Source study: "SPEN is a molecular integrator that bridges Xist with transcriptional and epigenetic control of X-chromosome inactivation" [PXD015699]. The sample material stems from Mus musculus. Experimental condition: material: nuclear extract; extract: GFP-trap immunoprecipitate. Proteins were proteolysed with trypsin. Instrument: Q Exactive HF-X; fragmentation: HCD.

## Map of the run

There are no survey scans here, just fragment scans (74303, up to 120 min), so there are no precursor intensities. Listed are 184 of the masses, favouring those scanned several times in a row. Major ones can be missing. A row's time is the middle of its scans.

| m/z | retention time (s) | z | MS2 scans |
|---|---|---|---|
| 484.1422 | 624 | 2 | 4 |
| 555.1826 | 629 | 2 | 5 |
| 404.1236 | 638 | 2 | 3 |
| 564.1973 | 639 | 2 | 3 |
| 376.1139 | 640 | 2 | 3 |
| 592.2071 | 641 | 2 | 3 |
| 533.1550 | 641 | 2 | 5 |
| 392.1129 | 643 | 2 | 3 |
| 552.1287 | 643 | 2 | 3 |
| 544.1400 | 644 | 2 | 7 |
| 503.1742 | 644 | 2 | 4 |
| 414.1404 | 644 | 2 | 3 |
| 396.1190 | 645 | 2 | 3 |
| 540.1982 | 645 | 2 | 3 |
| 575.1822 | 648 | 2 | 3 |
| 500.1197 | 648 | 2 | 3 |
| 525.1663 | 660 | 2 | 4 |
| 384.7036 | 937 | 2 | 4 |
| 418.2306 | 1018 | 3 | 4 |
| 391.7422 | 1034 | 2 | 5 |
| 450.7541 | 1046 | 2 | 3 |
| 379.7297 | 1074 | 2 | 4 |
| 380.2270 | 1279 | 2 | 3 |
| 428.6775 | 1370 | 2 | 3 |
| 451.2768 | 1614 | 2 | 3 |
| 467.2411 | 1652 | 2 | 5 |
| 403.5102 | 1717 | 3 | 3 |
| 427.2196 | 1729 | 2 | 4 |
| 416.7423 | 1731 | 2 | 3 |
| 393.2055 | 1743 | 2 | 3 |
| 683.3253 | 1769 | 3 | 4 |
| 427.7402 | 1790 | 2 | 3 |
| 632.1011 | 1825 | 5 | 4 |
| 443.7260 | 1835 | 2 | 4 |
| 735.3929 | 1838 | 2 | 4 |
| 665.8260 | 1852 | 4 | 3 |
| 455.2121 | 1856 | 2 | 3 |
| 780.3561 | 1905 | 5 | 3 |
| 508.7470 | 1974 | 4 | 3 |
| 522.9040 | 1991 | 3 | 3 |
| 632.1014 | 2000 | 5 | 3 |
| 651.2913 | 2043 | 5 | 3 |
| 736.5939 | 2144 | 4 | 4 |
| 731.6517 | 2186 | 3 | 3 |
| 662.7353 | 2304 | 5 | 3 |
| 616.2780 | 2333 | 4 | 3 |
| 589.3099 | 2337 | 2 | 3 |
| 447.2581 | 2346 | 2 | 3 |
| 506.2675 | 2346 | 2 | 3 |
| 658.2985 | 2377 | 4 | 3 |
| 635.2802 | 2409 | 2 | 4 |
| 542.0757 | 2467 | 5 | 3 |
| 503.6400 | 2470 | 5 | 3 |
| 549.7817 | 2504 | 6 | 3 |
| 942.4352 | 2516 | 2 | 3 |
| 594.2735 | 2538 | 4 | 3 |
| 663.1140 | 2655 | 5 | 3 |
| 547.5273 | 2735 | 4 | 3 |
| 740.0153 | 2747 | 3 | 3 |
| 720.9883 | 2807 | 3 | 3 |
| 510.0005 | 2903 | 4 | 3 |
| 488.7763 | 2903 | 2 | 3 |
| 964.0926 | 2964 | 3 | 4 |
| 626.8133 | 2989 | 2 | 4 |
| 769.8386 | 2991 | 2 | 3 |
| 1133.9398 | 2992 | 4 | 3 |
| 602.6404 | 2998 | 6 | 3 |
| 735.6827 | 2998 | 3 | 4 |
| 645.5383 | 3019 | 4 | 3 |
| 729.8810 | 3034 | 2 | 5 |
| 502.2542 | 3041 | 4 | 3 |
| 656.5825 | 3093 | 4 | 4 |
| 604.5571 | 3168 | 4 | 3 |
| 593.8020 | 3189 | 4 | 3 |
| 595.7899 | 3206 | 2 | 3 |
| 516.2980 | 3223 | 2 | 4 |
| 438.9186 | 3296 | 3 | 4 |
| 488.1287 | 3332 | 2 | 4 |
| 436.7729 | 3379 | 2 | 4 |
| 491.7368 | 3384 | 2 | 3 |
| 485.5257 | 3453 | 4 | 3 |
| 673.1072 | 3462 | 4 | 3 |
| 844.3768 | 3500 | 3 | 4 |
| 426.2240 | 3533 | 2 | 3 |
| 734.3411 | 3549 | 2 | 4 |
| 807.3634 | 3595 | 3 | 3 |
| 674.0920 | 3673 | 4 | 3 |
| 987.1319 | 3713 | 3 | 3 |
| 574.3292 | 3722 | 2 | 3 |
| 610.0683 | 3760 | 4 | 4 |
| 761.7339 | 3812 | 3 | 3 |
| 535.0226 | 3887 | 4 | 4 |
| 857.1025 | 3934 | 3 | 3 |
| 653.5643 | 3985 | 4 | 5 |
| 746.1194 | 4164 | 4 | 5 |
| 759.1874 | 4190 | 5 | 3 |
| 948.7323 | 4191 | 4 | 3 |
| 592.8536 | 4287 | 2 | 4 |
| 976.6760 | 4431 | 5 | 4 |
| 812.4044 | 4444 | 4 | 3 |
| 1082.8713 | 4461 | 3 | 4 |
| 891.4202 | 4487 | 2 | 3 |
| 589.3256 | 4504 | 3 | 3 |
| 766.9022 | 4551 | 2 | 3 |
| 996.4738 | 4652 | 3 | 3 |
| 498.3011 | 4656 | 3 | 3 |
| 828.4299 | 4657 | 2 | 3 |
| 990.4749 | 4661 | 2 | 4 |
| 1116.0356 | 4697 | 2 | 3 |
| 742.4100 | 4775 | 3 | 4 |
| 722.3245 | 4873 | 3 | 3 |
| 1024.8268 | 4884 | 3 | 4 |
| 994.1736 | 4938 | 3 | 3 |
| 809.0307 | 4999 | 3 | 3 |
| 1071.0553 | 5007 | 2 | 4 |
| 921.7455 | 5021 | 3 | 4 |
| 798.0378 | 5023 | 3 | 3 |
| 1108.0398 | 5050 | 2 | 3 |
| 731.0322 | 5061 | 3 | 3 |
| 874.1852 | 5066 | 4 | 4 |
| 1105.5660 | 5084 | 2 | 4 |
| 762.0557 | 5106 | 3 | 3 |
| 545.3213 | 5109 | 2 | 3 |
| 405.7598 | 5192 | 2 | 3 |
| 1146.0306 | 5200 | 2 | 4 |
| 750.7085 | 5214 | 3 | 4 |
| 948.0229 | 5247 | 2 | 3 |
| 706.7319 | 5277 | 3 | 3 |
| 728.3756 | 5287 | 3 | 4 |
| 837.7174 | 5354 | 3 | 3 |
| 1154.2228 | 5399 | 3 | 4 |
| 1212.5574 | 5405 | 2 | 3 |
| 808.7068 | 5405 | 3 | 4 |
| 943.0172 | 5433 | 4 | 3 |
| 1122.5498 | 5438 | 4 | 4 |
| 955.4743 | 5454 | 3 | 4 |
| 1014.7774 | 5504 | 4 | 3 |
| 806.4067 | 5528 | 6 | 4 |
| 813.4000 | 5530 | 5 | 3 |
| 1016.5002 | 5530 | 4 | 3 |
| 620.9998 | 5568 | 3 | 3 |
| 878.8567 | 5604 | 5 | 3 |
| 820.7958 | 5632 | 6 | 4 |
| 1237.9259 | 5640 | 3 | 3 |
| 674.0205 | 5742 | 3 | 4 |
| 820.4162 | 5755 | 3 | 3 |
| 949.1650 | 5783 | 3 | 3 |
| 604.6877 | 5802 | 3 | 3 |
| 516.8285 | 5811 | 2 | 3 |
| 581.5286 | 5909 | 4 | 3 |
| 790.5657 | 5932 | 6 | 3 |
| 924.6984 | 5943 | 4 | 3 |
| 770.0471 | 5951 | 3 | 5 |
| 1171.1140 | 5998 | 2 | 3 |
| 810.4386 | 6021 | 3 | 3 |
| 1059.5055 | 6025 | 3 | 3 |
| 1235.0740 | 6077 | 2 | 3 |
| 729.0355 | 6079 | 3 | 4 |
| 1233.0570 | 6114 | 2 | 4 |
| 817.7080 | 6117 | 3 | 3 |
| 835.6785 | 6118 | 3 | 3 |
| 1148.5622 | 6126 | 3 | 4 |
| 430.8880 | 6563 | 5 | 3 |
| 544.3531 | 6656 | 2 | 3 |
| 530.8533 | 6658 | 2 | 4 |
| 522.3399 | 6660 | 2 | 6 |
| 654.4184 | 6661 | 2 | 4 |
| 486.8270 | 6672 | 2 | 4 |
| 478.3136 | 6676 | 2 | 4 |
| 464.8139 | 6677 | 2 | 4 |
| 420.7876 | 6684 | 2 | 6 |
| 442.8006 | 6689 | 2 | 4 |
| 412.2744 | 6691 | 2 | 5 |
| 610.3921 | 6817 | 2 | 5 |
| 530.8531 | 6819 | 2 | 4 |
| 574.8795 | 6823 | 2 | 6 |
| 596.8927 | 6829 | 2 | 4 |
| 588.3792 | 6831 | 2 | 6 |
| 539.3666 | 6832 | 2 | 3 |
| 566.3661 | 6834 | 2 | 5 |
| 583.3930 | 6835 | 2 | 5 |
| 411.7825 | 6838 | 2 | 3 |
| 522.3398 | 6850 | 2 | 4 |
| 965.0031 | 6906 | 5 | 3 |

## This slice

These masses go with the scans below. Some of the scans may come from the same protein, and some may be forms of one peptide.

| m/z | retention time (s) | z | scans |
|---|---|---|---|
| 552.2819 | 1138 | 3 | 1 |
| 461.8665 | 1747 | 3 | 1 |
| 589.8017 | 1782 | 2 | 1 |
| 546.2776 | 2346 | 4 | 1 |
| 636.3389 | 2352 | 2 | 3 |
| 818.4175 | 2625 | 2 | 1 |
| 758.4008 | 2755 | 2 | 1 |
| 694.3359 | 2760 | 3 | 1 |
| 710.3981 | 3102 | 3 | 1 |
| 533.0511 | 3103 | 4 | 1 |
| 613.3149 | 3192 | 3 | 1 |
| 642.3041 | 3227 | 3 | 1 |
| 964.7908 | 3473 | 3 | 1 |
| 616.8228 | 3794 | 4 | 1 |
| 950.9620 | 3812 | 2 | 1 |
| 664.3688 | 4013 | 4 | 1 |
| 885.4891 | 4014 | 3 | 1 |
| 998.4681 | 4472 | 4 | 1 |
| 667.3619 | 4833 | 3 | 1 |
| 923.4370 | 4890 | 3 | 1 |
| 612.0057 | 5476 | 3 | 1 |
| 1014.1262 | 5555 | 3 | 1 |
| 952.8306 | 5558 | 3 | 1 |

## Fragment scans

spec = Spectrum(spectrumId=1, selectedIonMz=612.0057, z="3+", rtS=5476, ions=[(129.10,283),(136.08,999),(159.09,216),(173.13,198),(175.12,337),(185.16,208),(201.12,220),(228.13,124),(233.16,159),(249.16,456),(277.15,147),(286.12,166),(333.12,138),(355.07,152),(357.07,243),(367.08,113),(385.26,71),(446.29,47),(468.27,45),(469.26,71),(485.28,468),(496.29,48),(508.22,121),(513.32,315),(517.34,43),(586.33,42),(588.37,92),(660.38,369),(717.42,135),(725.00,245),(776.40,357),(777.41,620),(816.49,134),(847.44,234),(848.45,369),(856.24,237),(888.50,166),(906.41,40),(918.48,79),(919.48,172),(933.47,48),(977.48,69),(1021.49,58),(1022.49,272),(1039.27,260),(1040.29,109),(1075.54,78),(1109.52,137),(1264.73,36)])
Assignments: 159.09 imm(W) | 175.12 y1 | 385.26 y3 | 496.29 y4-17 | 513.32 y4 | 660.38 y5 | 888.50 y7
Putative IDs:
#1 KGLFSVWQEVFQLPR, highly likely, 90%

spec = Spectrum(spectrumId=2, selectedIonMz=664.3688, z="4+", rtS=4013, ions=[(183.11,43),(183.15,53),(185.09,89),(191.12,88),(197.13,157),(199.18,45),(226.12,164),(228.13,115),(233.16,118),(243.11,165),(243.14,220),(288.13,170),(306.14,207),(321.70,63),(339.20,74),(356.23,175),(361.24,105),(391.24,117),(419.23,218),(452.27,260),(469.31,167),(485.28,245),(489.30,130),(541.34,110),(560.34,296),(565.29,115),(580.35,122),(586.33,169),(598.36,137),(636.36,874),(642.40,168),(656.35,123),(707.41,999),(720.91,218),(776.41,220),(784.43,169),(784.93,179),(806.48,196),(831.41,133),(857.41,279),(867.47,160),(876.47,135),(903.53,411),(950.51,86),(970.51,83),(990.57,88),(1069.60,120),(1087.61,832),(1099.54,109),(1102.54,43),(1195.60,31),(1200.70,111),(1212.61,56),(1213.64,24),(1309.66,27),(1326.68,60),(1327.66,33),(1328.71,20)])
Assignments: 185.09 int(PS) | 197.13 int(PV) | 228.13 int(NL) | 243.11 b2 | 243.14 int(NK) | 356.23 int(LNK) | 361.24 y3 | 452.27 y8^2 | 469.31 int(LNKL) | 489.30 y4 | 560.34 y5 | 707.41 y6 | 784.43 b14^2 | 784.93 b14^2 isotope | 806.48 y7 | 857.41 b8 | 867.47 b16-18^2 | 876.47 b16^2 | 903.53 y8 | 970.51 b9 | 990.57 y9 | 1069.60 y10-18 | 1087.61 y10 | 1099.54 b10 | 1195.60 b11-17 | 1200.70 y11 | 1212.61 b11 | 1309.66 b12-17 | 1326.68 b12
Putative IDs:
#1 NQDKGISNLELNKLPSPVFAQTLK, almost certain, 99%

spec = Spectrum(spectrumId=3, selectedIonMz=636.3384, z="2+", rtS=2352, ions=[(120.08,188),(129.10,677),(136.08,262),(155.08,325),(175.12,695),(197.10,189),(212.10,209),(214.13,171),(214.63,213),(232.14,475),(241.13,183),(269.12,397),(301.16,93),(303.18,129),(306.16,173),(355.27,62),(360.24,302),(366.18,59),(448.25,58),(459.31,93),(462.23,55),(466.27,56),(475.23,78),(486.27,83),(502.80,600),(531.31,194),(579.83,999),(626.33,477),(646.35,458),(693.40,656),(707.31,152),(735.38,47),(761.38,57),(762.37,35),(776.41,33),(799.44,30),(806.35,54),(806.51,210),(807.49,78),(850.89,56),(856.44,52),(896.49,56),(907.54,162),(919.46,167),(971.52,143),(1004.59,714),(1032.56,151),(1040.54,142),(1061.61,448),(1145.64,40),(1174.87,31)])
Assignments: 175.12 y1 | 197.10 b2-17 | 214.13 b2 | 232.14 y2 | 301.16 b3 | 462.23 y4 | 486.27 y9^2 | 626.33 b6 | 646.35 y6 | 761.38 y7 | 856.44 y8-18 | 971.52 y9 | 1040.54 b10
Putative IDs:
#1 GRSPLDLATEGR, almost certain, 99%

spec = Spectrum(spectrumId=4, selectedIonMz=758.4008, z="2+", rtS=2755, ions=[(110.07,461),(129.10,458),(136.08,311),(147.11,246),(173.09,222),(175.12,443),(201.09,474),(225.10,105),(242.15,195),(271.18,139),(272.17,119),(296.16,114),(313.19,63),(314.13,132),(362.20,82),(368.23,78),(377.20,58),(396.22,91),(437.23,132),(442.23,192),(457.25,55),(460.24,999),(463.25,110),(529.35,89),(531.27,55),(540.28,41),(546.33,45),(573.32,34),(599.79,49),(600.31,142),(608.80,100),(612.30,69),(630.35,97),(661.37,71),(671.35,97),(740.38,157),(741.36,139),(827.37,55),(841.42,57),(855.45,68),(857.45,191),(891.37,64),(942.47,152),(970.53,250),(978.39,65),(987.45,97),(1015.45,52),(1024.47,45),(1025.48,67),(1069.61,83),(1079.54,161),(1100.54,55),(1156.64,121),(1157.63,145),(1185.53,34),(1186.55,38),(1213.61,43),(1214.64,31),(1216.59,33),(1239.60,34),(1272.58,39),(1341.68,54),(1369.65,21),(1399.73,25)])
Assignments: 175.12 y1 | 529.35 y4 | 671.35 b11^2 | 987.45 b8 | 1100.54 b9 | 1157.63 y9 | 1213.61 b10 | 1341.68 b11
Putative IDs:
#1 AMREQELELLQR, highly likely, 90%
Likely also present: EAIQCVDNNQSVLVSAHTSAGK (3+, m/z 757.71): 147.11 y1 | 201.09 b2 | 362.20 y4 | 442.23 b4 | 463.25 y5 | 600.31 y6 | 857.45 y9 | 970.53 y10

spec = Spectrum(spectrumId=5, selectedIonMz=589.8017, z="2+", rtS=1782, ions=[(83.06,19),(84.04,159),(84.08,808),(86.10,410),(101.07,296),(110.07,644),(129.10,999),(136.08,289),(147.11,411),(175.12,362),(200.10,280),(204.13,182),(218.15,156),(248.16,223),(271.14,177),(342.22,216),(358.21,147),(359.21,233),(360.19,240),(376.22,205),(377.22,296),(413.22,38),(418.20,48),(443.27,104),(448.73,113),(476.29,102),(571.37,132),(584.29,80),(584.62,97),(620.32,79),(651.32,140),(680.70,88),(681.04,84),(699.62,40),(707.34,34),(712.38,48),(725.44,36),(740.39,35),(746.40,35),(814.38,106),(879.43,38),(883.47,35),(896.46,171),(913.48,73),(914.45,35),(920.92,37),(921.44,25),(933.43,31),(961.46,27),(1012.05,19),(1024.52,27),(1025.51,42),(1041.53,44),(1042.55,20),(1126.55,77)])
Assignments: 84.04 imm(Q-17) | 84.08 imm(K-17) | 86.10 imm(L/I) | 101.07 imm(Q) | 110.07 imm(H) | 129.10 y1-18 | 136.08 imm(Y) | 147.11 y1 | 218.15 y2 | 448.73 y8-17^2 | 651.32 b6 | 814.38 b7 | 896.46 y8-17 | 913.48 y8 | 961.46 b8 | 1041.53 y9
Putative IDs:
#1 HQNSALYFAK, almost certain, 99%

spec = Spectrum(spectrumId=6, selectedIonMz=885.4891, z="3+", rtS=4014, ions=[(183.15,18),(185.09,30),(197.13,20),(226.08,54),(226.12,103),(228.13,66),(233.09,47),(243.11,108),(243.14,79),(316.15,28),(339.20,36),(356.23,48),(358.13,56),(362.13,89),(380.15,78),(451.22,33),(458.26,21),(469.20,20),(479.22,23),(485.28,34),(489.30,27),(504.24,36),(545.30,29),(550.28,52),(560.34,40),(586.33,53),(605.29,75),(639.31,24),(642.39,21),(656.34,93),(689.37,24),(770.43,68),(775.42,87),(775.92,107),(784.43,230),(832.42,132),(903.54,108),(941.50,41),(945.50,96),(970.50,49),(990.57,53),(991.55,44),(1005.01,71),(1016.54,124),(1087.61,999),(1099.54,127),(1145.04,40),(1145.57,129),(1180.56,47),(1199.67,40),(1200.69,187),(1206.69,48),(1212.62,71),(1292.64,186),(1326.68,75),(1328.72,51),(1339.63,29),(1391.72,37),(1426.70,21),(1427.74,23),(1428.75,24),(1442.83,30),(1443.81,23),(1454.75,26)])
Same neutral mass as scan 2, at another charge and at about the same time. Recurring here: that scan's b12, b14^2, y4, y5, y8, y9, y10 and y11.
Assignments: 185.09 int(PS) | 197.13 int(PV) | 226.08 b2-17 | 228.13 int(NL) | 243.11 b2 | 243.14 int(NK) | 356.23 int(LNK) | 358.13 b3 | 469.20 b4-17 | 489.30 y4 | 550.28 b10^2 | 560.34 y5 | 639.31 b6-17 | 656.34 b6 | 775.42 b14-18^2 | 775.92 b14-17^2 | 784.43 b14^2 | 903.54 y8 | 970.50 b9 | 990.57 y9 | 991.55 y18-17^2 | 1087.61 y10 | 1099.54 b10 | 1200.69 y11 | 1206.69 y22^2 | 1212.62 b11 | 1326.68 b12 | 1442.83 y13 | 1454.75 b13
Putative IDs:
#1 NQDKGISNLELNKLPSPVFAQTLK, almost certain, 99%
Likely also present: YSEVFEAINITNNEK (2+, m/z 885.93): 380.15 b3 | 479.22 b4 | 504.24 y4 | 605.29 y5 | 832.42 y7 | 945.50 y8 | 1016.54 y9 | 1145.57 y10 | 1292.64 y11 | 1391.72 y12

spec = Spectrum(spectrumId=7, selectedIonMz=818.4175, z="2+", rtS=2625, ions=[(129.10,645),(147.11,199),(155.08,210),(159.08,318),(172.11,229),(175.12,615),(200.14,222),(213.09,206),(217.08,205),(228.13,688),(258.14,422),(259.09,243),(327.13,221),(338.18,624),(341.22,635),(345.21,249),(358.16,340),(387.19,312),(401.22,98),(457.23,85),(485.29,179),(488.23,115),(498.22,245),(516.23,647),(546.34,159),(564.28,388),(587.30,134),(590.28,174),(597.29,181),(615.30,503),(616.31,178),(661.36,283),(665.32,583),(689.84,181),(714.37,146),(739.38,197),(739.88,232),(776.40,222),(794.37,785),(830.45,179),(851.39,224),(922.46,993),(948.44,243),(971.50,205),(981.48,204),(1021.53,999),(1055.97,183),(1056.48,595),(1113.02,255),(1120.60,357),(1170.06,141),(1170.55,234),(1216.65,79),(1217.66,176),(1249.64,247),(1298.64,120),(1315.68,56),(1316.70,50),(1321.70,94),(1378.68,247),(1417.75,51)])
Assignments: 159.08 b2 | 175.12 y1 | 258.14 b3 | 259.09 int(EE) | 338.18 y2 | 358.16 int(VEE) | 387.19 b4 | 457.23 int(VEEV) | 488.23 a5 | 498.22 b5-18 | 516.23 b5 | 564.28 y4 | 587.30 a6 | 597.29 b6-18 | 615.30 b6 | 665.32 y5 | 689.84 y11^2 | 714.37 b7 | 739.38 y12^2 | 794.37 y6 | 922.46 y7 | 971.50 b9 | 1021.53 y8 | 1120.60 y9 | 1249.64 y10 | 1298.64 b12 | 1378.68 y11
Putative IDs:
#1 SAVEEVVKETPEYR, almost certain, 99%

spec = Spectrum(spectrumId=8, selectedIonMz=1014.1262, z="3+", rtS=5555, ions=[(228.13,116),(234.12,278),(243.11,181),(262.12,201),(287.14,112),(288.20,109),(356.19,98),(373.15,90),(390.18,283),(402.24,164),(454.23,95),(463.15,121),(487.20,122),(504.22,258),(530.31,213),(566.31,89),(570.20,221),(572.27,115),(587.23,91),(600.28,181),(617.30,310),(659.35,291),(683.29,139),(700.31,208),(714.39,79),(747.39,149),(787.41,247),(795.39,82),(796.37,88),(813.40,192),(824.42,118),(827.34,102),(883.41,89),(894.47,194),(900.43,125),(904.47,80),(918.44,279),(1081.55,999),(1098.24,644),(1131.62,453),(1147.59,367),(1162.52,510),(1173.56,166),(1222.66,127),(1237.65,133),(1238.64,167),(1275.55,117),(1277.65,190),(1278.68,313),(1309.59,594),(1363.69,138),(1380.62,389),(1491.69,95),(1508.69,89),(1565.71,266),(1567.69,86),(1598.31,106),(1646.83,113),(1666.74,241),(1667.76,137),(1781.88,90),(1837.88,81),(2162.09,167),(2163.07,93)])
Assignments: 287.14 int(TGQ) | 288.20 y2 | 356.19 int(QNI) | 402.24 y3 | 463.15 int(SEMD) | 530.31 y4 | 570.20 b5-17 | 587.23 b5 | 659.35 y5 | 683.29 b6-17 | 700.31 b6 | 787.41 y6 | 795.39 b7-18 | 796.37 b7-17 | 813.40 b7 | 883.41 y15^2 | 900.43 b8 | 918.44 y7 | 1162.52 y9 | 1275.55 b11 | 1309.59 y10 | 1380.62 y11 | 1508.69 y12 | 1565.71 y13 | 1666.74 y14
Putative IDs:
#1 QEEEALLSEMDVTGQAFEDMQEQNIR, almost certain, 99%
Likely also present: NFQNIFPPSATLHLSNIPPSVSEDDLKSLFSSNGGVVK (4+, m/z 1014.77): 262.12 b2 | 390.18 b3 | 504.22 b4 | 617.30 b5 | 894.47 y9 | 2162.09 y21

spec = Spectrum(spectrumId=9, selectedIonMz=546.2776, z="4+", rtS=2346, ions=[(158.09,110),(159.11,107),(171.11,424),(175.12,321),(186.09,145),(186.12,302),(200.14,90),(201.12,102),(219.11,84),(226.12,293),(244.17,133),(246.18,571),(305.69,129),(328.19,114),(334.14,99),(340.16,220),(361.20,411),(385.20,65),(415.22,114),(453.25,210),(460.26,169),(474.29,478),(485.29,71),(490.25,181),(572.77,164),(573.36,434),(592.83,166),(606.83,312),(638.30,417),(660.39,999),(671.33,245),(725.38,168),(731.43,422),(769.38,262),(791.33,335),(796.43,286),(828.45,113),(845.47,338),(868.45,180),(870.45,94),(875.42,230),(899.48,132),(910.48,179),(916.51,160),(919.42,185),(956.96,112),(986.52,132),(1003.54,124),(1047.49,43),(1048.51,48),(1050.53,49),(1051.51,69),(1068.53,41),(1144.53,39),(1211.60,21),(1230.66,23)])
Assignments: 158.09 y1-17 | 171.11 b2 | 175.12 y1 | 305.69 b6^2 | 490.25 y3 | 572.77 y9^2 | 671.33 y17^3 | 791.33 y6 | 919.42 y7 | 956.96 y16^2 | 1047.49 y8 | 1144.53 y9
Putative IDs:
#1 VAVPSREVEAPQKDADEWR, almost certain, 98%

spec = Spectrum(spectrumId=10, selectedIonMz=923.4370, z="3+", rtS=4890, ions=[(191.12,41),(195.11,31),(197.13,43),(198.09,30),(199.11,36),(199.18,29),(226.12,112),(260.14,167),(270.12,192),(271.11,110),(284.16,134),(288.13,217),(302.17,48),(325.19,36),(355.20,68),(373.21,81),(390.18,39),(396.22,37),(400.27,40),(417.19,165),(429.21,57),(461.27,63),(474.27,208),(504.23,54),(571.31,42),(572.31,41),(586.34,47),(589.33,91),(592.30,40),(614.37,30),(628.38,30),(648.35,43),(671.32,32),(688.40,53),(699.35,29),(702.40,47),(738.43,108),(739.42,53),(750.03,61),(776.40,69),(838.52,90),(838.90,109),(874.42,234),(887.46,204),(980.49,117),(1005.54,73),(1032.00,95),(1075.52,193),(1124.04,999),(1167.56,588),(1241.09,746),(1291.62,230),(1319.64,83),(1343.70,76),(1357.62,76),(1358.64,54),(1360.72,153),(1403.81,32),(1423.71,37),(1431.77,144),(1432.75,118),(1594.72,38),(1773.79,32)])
Assignments: 260.14 a2 | 270.12 b2-18 | 288.13 b2 | 417.19 b3-18 | 474.27 y4 | 504.23 b4-18 | 838.90 y14^2 | 874.42 y15^2 | 887.46 y8 | 980.49 y17^2 | 1032.00 y18^2 | 1075.52 y19^2 | 1124.04 y20^2 | 1167.56 y21^2 | 1241.09 y22^2 | 1291.62 y23^2 | 1357.62 y12
Putative IDs:
#1 WTFSPSCLVAYRPEEDANLDVAER, almost certain, 99%

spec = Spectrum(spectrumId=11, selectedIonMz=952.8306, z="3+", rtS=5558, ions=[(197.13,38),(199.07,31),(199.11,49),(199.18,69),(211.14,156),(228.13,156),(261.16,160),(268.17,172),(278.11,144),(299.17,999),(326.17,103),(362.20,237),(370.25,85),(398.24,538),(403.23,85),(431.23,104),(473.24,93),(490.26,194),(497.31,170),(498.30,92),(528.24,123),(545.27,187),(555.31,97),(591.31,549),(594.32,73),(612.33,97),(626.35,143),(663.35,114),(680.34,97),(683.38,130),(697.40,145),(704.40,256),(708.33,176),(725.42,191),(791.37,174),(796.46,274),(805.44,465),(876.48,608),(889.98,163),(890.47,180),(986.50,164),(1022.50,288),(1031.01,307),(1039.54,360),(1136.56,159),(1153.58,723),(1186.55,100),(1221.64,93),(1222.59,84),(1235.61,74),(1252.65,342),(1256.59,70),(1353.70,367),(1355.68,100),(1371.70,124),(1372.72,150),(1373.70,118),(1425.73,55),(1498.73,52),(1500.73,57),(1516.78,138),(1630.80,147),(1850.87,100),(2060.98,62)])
Assignments: 211.14 int(PL) | 228.13 int(QV) | 261.16 y2 | 268.17 int(PLG) | 278.11 int(YN) | 299.17 b3 | 362.20 y3 | 370.25 a4 | 398.24 b4 | 431.23 int(PLGY) | 473.24 y4-17 | 490.26 y4 | 497.31 b5 | 545.27 int(PLGYN) | 591.31 y5 | 594.32 b6-18 | 612.33 b6 | 704.40 y6 | 708.33 int(PLGYNY) | 725.42 b7 | 796.46 b8 | 805.44 y7 | 876.48 y8 | 1022.50 y9-17 | 1031.01 y18^2 | 1039.54 y9 | 1136.56 y10-17 | 1153.58 y10 | 1252.65 y11 | 1353.70 y12 | 1516.78 y13 | 1630.80 y14 | 1850.87 y16
Putative IDs:
#1 GIQVVDLAPLGYNYTVNYATLTQTNK, almost certain, 99%

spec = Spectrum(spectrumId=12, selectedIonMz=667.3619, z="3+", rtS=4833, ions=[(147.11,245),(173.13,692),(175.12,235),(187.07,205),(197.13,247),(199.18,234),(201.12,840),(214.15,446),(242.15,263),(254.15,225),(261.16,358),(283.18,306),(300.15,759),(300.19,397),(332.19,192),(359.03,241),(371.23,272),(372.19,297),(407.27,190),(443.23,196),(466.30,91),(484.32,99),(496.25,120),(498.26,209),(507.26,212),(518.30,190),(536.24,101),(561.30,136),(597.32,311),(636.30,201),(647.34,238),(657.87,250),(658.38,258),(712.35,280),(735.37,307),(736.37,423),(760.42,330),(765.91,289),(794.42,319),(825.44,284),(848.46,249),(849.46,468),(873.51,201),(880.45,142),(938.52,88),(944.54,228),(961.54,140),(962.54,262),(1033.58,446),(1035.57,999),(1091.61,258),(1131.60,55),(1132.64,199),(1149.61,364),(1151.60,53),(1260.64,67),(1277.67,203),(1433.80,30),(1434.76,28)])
Assignments: 175.12 y1 | 187.07 b2 | 254.15 int(PGV) | 300.15 b3 | 496.25 int(PGVQN) | 498.26 y3 | 597.32 y4 | 712.35 y5 | 765.91 y13^2 | 794.42 y14^2 | 825.44 y6 | 938.52 y7 | 1035.57 y8 | 1131.60 y9-18 | 1149.61 y9 | 1260.64 y10-17 | 1277.67 y10
Putative IDs:
#1 ADLIGPGVQNPLLDVHWR, almost certain, 99%
Likely also present: SLVALLVETQMK (2+, m/z 666.38): 147.11 y1 | 201.12 b2 | 300.19 b3 | 371.23 b4 | 507.26 y4 | 636.30 y5 | 735.37 y6 | 848.46 y7 | 961.54 y8

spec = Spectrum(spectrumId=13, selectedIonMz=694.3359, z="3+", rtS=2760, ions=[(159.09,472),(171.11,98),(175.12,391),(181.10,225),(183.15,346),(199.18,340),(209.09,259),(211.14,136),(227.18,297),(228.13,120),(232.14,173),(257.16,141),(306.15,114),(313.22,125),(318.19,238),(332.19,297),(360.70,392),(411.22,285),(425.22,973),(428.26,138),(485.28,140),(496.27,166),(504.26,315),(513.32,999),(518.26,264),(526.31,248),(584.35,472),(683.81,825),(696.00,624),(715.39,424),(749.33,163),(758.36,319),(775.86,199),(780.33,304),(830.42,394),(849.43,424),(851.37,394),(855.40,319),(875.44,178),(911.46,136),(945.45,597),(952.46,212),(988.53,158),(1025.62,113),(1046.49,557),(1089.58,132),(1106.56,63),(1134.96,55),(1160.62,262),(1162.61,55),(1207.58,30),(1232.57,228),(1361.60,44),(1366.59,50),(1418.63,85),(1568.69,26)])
Assignments: 159.09 imm(W) | 171.11 int(LG) | 175.12 y1 | 232.14 y2 | 257.16 y5^2 | 332.19 b6^2 | 360.70 b7^2 | 425.22 b8^2 | 513.32 y5 | 518.26 b9^2 | 526.31 b5 | 584.35 y6 | 683.81 b12^2 | 715.39 y7 | 749.33 b13^2 | 830.42 y8 | 849.43 b8 | 945.45 y9 | 1046.49 y10 | 1232.57 y11 | 1418.63 y13 | 1568.69 b14
Putative IDs:
#1 RLQAGHGEWTDDMAPALGR, almost certain, 99%
Likely also present: ILATIEDLDQKK (2+, m/z 693.90): 227.18 b2 | 875.44 y7 | 988.53 y8 | 1089.58 y9 | 1160.62 y10

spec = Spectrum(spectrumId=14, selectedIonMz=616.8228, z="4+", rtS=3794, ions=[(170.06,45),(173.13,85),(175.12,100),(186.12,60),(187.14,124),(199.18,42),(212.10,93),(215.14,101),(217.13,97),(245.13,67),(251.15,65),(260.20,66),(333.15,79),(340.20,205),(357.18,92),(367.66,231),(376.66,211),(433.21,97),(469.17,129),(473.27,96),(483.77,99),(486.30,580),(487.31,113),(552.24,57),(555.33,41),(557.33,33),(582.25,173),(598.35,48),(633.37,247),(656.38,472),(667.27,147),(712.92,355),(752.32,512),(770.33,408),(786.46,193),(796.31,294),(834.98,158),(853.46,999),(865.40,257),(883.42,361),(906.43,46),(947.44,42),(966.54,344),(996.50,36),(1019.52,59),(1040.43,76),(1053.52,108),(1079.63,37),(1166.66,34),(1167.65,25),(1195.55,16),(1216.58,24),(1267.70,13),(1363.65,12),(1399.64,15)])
Assignments: 175.12 y1 | 212.10 b4^2 | 251.15 b2 | 552.24 b5 | 555.33 y9^2 | 656.38 y11^2 | 667.27 b6 | 712.92 y12^2 | 786.46 y13^2 | 796.31 b7 | 834.98 y14^2 | 1040.43 b9
Putative IDs:
#1 HLDGEDEPFITTNRIPNNLLR, almost certain, 99%

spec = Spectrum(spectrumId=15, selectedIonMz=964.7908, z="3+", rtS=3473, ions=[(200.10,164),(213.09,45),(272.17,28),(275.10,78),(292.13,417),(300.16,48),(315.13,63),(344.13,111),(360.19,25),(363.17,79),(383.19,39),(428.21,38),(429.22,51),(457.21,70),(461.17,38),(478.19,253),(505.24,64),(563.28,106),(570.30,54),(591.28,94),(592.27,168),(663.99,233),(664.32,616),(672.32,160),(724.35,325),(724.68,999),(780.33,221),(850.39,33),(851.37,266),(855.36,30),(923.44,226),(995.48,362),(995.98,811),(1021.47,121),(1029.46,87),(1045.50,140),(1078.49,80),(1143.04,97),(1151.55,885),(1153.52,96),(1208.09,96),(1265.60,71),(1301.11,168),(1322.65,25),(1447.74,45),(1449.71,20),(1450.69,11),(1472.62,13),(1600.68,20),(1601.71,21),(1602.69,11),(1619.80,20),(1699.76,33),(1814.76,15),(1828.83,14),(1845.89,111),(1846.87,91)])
Assignments: 275.10 b2-17 | 292.13 b2 | 300.16 int(ADI) | 315.13 int(QAD) | 344.13 int(PDM) | 363.17 b3 | 428.21 int(QADI) | 457.21 int(IPDM) | 461.17 b4-17 | 478.19 b4 | 563.28 a5 | 591.28 b5 | 923.44 y16^2 | 1029.46 b9-18 | 1045.50 y18^2 | 1143.04 y20-17^2 | 1151.55 y20^2 | 1208.09 y21^2 | 1265.60 y22^2 | 1301.11 y23^2 | 1447.74 y12 | 1619.80 y14 | 1845.89 y16
Putative IDs:
#1 YQADIPDMLPEGDSDEREQSKLEVK, highly likely, 90%

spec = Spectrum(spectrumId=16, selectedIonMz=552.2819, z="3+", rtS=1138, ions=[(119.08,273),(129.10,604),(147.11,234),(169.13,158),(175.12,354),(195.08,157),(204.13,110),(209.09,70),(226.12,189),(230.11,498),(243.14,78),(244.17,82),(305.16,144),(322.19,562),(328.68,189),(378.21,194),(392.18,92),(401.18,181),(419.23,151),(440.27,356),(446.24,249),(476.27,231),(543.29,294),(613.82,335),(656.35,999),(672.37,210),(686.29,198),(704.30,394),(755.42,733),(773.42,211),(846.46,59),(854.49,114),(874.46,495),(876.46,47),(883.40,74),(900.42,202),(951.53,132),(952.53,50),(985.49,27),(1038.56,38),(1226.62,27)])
Assignments: 129.10 y1-18 | 147.11 y1 | 243.14 int(NK) | 328.68 y5^2 | 378.21 y6^2 | 392.18 b8-18^2 | 401.18 b8^2 | 419.23 y7-17^2 | 440.27 y3 | 476.27 y8^2 | 613.82 y11^2 | 656.35 y5 | 686.29 b7-18 | 704.30 b7 | 755.42 y6 | 854.49 y7 | 883.40 b9-17 | 900.42 b9 | 951.53 y8 | 1038.56 y9 | 1226.62 y11
Putative IDs:
#1 ADNKGMSPVVSEHRK, almost certain, 99%

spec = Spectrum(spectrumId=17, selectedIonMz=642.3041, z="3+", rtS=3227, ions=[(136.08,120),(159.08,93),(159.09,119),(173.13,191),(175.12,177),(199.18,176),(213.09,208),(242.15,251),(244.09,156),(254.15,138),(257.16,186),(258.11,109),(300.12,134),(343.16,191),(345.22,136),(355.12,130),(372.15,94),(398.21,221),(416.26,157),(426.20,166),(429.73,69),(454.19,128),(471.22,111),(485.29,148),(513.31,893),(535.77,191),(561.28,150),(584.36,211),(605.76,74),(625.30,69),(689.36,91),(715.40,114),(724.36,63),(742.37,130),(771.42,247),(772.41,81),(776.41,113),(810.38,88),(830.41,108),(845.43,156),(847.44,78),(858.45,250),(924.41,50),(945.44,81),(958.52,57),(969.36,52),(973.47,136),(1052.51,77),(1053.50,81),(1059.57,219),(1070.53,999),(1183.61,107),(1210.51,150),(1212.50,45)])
Compared with scan 13, the neutral mass is about 156.10 Da lighter. Shared peaks include scan 13's y1, y5, y5^2, y6, y7, y8 and y9. Moved by the same mass, divided by the ion's charge: that scan's b12^2 to 605.76 (b11^2 here).
Assignments: 159.09 imm(W) | 175.12 y1 | 242.15 b2 | 257.16 y5^2 | 345.22 y3 | 416.26 y4 | 513.31 y5 | 584.36 y6 | 605.76 b11^2 | 715.40 y7 | 830.41 y8 | 945.44 y9 | 1210.51 b11
Putative IDs:
#1 LQAGHGEWTDDMAPALGR, almost certain, 99%
Likely also present: ASIQENVLPDSPLYHNK (3+, m/z 642.33): 159.08 b2 | 398.21 y3 | 561.28 y4 | 742.37 b7 | 771.42 y6 | 858.45 y7 | 973.47 y8 | 1070.53 y9 | 1183.61 y10

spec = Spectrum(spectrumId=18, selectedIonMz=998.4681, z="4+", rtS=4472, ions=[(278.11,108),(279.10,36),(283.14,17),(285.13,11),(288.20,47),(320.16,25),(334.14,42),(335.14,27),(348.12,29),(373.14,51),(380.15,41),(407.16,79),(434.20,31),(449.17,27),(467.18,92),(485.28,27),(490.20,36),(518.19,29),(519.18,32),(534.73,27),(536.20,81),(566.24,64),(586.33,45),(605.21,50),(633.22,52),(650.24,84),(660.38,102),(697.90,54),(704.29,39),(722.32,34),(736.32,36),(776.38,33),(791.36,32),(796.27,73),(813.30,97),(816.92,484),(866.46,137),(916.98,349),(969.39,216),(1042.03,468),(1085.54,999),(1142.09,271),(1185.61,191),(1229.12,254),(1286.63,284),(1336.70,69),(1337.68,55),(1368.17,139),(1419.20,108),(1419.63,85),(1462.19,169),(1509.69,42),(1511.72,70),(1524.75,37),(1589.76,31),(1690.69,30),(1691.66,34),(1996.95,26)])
Assignments: 278.11 b2 | 279.10 int(YD) | 320.16 int(YGV) | 335.14 int(NYG) | 373.14 int(NEE) | 380.15 int(TYD) | 407.16 b3 | 434.20 int(NYGV) | 467.18 int(STYD) | 518.19 b4-18 | 519.18 b4-17 | 536.20 b4 | 633.22 b5-17 | 650.24 b5 | 796.27 b6-17 | 813.30 b6 | 816.92 y13^2 | 866.46 y14^2 | 916.98 y15^2 | 969.39 b8 | 1042.03 y17^2 | 1085.54 y18^2 | 1142.09 y19^2 | 1185.61 y20^2 | 1229.12 y21^2 | 1286.63 y22^2 | 1368.17 y23^2 | 1419.63 b12 | 1462.19 y25^2 | 1511.72 y26^2 | 1589.76 y28^2 | 1690.69 b15-18 | 1691.66 b15-17
Putative IDs:
#1 YNEENYGVVSTYDSSLSSYTVPLERDNSEEFLKR, almost certain, 98%

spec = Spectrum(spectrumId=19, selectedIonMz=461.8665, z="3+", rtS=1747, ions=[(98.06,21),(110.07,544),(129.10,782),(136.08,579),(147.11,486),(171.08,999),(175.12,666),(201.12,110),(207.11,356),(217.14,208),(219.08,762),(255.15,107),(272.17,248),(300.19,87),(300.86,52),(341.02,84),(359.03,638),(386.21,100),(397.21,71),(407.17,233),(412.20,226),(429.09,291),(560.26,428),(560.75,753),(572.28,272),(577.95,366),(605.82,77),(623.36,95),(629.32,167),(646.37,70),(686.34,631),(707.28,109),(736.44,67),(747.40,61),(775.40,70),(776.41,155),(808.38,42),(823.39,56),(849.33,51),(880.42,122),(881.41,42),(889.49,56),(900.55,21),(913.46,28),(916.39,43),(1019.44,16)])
Assignments: 110.07 imm(H) | 175.12 y1 | 219.08 a2 | 255.15 y2-17 | 272.17 y2 | 386.21 y3 | 412.20 y7^2 | 560.26 y10-18^2 | 560.75 y10-17^2 | 629.32 y5 | 686.34 y6 | 823.39 y7 | 880.42 y8
Putative IDs:
#1 DMQEGHGGWNPR, almost certain, 99%

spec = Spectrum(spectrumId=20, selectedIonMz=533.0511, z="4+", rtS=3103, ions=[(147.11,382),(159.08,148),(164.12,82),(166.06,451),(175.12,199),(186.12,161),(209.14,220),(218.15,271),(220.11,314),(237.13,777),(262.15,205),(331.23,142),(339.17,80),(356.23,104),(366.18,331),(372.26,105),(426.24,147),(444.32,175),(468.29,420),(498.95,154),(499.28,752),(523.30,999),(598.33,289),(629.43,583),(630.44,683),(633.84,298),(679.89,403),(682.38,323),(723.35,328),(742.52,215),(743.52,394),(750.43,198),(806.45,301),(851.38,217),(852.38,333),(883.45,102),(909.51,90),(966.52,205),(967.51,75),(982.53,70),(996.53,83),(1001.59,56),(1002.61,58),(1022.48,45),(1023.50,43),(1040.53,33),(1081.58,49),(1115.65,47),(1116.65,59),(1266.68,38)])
Assignments: 175.12 y1 | 262.15 y5^2 | 426.24 y4 | 523.30 y5 | 598.33 b11^2 | 633.84 b12^2 | 750.43 y7 | 883.45 b8 | 982.53 b9 | 1081.58 b10 | 1266.68 b12
Putative IDs:
#1 KLRPDGSEVVNAIQVPGPPR, highly likely, 90%
Likely also present: VHELNEEIGKLLAK (3+, m/z 531.64): 147.11 y1 | 218.15 y2 | 237.13 b2 | 331.23 y3 | 366.18 b3 | 444.32 y4 | 629.43 y6 | 742.52 y7 | 851.38 b7

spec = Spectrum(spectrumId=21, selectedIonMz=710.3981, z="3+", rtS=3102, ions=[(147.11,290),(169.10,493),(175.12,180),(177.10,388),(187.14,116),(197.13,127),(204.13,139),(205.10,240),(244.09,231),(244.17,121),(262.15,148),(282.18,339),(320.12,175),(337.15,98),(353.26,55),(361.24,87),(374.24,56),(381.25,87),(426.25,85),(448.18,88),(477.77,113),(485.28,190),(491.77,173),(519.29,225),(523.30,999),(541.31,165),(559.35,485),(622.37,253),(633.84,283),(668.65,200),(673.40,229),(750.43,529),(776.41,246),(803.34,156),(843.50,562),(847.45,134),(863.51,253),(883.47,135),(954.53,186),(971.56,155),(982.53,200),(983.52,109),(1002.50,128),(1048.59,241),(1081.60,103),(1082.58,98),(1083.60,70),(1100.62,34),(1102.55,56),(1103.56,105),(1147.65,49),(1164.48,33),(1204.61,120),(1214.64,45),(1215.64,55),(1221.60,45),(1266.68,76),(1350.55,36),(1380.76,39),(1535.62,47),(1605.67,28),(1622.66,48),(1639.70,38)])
Same neutral mass as scan 20, at another charge and at about the same time. Recurring here: that scan's b10, b12, b12^2, y1, y4, y5, y5^2 and y7.
Assignments: 175.12 y1 | 262.15 y5^2 | 426.25 y4 | 491.77 b9^2 | 523.30 y5 | 541.31 b10^2 | 622.37 y6 | 633.84 b12^2 | 750.43 y7 | 863.51 y8 | 883.47 b8 | 954.53 a9 | 982.53 b9 | 1048.59 y10 | 1081.60 b10 | 1147.65 y11 | 1266.68 b12
Putative IDs:
#1 KLRPDGSEVVNAIQVPGPPR, highly likely, 90%

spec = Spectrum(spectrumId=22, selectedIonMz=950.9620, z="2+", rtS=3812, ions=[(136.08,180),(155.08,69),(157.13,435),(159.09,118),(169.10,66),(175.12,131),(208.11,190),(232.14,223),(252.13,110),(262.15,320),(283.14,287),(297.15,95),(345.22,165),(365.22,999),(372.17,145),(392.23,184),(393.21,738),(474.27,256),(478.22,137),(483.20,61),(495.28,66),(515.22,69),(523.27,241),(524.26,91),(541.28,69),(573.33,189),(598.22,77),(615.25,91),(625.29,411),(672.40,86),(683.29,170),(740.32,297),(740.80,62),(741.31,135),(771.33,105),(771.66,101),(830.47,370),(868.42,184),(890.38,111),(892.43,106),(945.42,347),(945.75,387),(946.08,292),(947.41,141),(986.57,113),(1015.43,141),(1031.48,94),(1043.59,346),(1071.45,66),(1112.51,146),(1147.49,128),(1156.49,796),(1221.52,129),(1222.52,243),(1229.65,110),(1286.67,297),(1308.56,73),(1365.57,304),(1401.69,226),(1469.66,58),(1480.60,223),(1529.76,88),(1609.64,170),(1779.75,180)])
Assignments: 159.09 imm(W) | 175.12 y1 | 232.14 y2 | 345.22 y3 | 372.17 b3 | 474.27 y4 | 483.20 b4-17 | 573.33 y5 | 598.22 b5-17 | 615.25 b5 | 672.40 y6 | 830.47 y8 | 986.57 y10 | 1043.59 y11 | 1071.45 b11 | 1229.65 y13 | 1286.67 y14 | 1401.69 y15 | 1529.76 y16
Putative IDs:
#1 WGQQDGGEGGVGTVVELGR, almost certain, 99%
Likely also present: QPAIMPGQSYGLEDGSCSYKDFSESR (3+, m/z 951.42): 262.15 y2 | 297.15 b3 | 478.22 y4 | 541.28 b5 | 625.29 y5 | 740.32 y6 | 868.42 y7 | 1031.48 y8 | 1221.52 y10 | 1365.57 y12 | 1480.60 y13 | 1609.64 y14 | 1779.75 y16

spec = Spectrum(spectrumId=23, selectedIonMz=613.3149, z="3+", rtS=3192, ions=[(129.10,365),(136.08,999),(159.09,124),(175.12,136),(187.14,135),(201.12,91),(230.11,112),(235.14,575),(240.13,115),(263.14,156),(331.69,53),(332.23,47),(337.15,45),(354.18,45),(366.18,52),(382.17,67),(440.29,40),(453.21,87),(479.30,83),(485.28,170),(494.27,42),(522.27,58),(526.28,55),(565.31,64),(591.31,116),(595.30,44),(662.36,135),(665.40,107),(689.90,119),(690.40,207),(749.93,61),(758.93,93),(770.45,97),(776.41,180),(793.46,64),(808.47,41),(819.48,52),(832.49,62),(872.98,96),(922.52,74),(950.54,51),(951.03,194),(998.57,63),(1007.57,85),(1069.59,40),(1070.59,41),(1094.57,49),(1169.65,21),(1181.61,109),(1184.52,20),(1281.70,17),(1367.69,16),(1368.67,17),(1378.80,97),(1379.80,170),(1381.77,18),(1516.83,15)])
Assignments: 129.10 y1-18 | 332.23 y3 | 382.17 b4-18 | 453.21 b5-18 | 479.30 y4 | 591.31 y11^2 | 665.40 y6 | 793.46 y7 | 1007.57 y9 | 1094.57 y10 | 1181.61 y11 | 1367.69 y13
Putative IDs:
#1 EGVNASVSSDVQSVFKGK, highly likely, 90%

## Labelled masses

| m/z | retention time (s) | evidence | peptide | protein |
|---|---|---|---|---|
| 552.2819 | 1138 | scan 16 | ADNKGMSPVVSEHRK | Atxn2 |
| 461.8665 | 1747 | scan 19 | DMQEGHGGWNPR | Mib2 |
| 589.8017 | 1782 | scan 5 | HQNSALYFAK | Mphosph8 |
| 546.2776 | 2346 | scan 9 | VAVPSREVEAPQKDADEWR | Chtf18 |
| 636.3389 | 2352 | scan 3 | GRSPLDLATEGR | Mib2 |
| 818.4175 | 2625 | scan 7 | SAVEEVVKETPEYR | Rnf20 |
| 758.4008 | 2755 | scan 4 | AMREQELELLQR | Cactin |
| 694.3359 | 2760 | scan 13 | RLQAGHGEWTDDMAPALGR | Mib2 |
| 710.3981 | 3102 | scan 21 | KLRPDGSEVVNAIQVPGPPR | Mib2 |
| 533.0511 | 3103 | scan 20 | KLRPDGSEVVNAIQVPGPPR | Mib2 |
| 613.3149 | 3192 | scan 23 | EGVNASVSSDVQSVFKGK | Cactin |
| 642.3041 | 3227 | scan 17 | LQAGHGEWTDDMAPALGR | Mib2 |
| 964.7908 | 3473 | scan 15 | YQADIPDMLPEGDSDEREQSKLEVK | Mta3 |
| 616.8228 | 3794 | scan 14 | HLDGEDEPFITTNRIPNNLLR | Mphosph8 |
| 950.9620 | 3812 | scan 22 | WGQQDGGEGGVGTVVELGR | Mib2 |
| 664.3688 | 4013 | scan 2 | NQDKGISNLELNKLPSPVFAQTLK | Mphosph8 |
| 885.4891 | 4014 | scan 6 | NQDKGISNLELNKLPSPVFAQTLK | Mphosph8 |
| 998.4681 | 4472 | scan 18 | YNEENYGVVSTYDSSLSSYTVPLERDNSEEFLKR | Atxn2 |
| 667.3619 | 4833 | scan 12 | ADLIGPGVQNPLLDVHWR | Chtf18 |
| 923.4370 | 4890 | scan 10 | WTFSPSCLVAYRPEEDANLDVAER | Mib2 |
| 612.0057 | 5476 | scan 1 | KGLFSVWQEVFQLPR | Chtf18 |
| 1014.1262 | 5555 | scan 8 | QEEEALLSEMDVTGQAFEDMQEQNIR | Rnf20 |
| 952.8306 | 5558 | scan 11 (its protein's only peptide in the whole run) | GIQVVDLAPLGYNYTVNYATLTQTNK | Dtx2 (rests on one peptide) |

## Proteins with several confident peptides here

- Scans 1, 9 and 12: 3 peptides of Chromosome transmission fidelity protein 18 homolog (Chtf18, Q8BIW9). These scans cover residues 190-207, 578-592 and 919-937 of its 969 residues.
- Scans 2, 5, 6 and 14: 3 peptides of M-phase phosphoprotein 8 (Mphosph8, Q3TYA6). These scans cover residues 364-387, 549-569 and 697-706 of its 858 residues.
- Scans 3, 10, 13, 17, 19, 20, 21 and 22: 7 peptides of E3 ubiquitin-protein ligase MIB2 (Mib2, Q8R516). These scans cover residues 23-41, 274-285, 345-363, 385-408, 786-797 and 891-910 of its 973 residues.
- Scans 4 and 23: 2 peptides of Splicing factor Cactin (Cactin, Q9CS00). These scans cover residues 281-292 and 414-431 of its 772 residues.
- Scans 7 and 8: 2 peptides of E3 ubiquitin-protein ligase BRE1A (Rnf20, Q5DTM8). These scans cover residues 369-382 and 721-746 of its 973 residues.
- Scans 16 and 18: 2 peptides of Ataxin-2 (Atxn2, O70305). These scans cover residues 373-406 and 747-761 of its 1285 residues.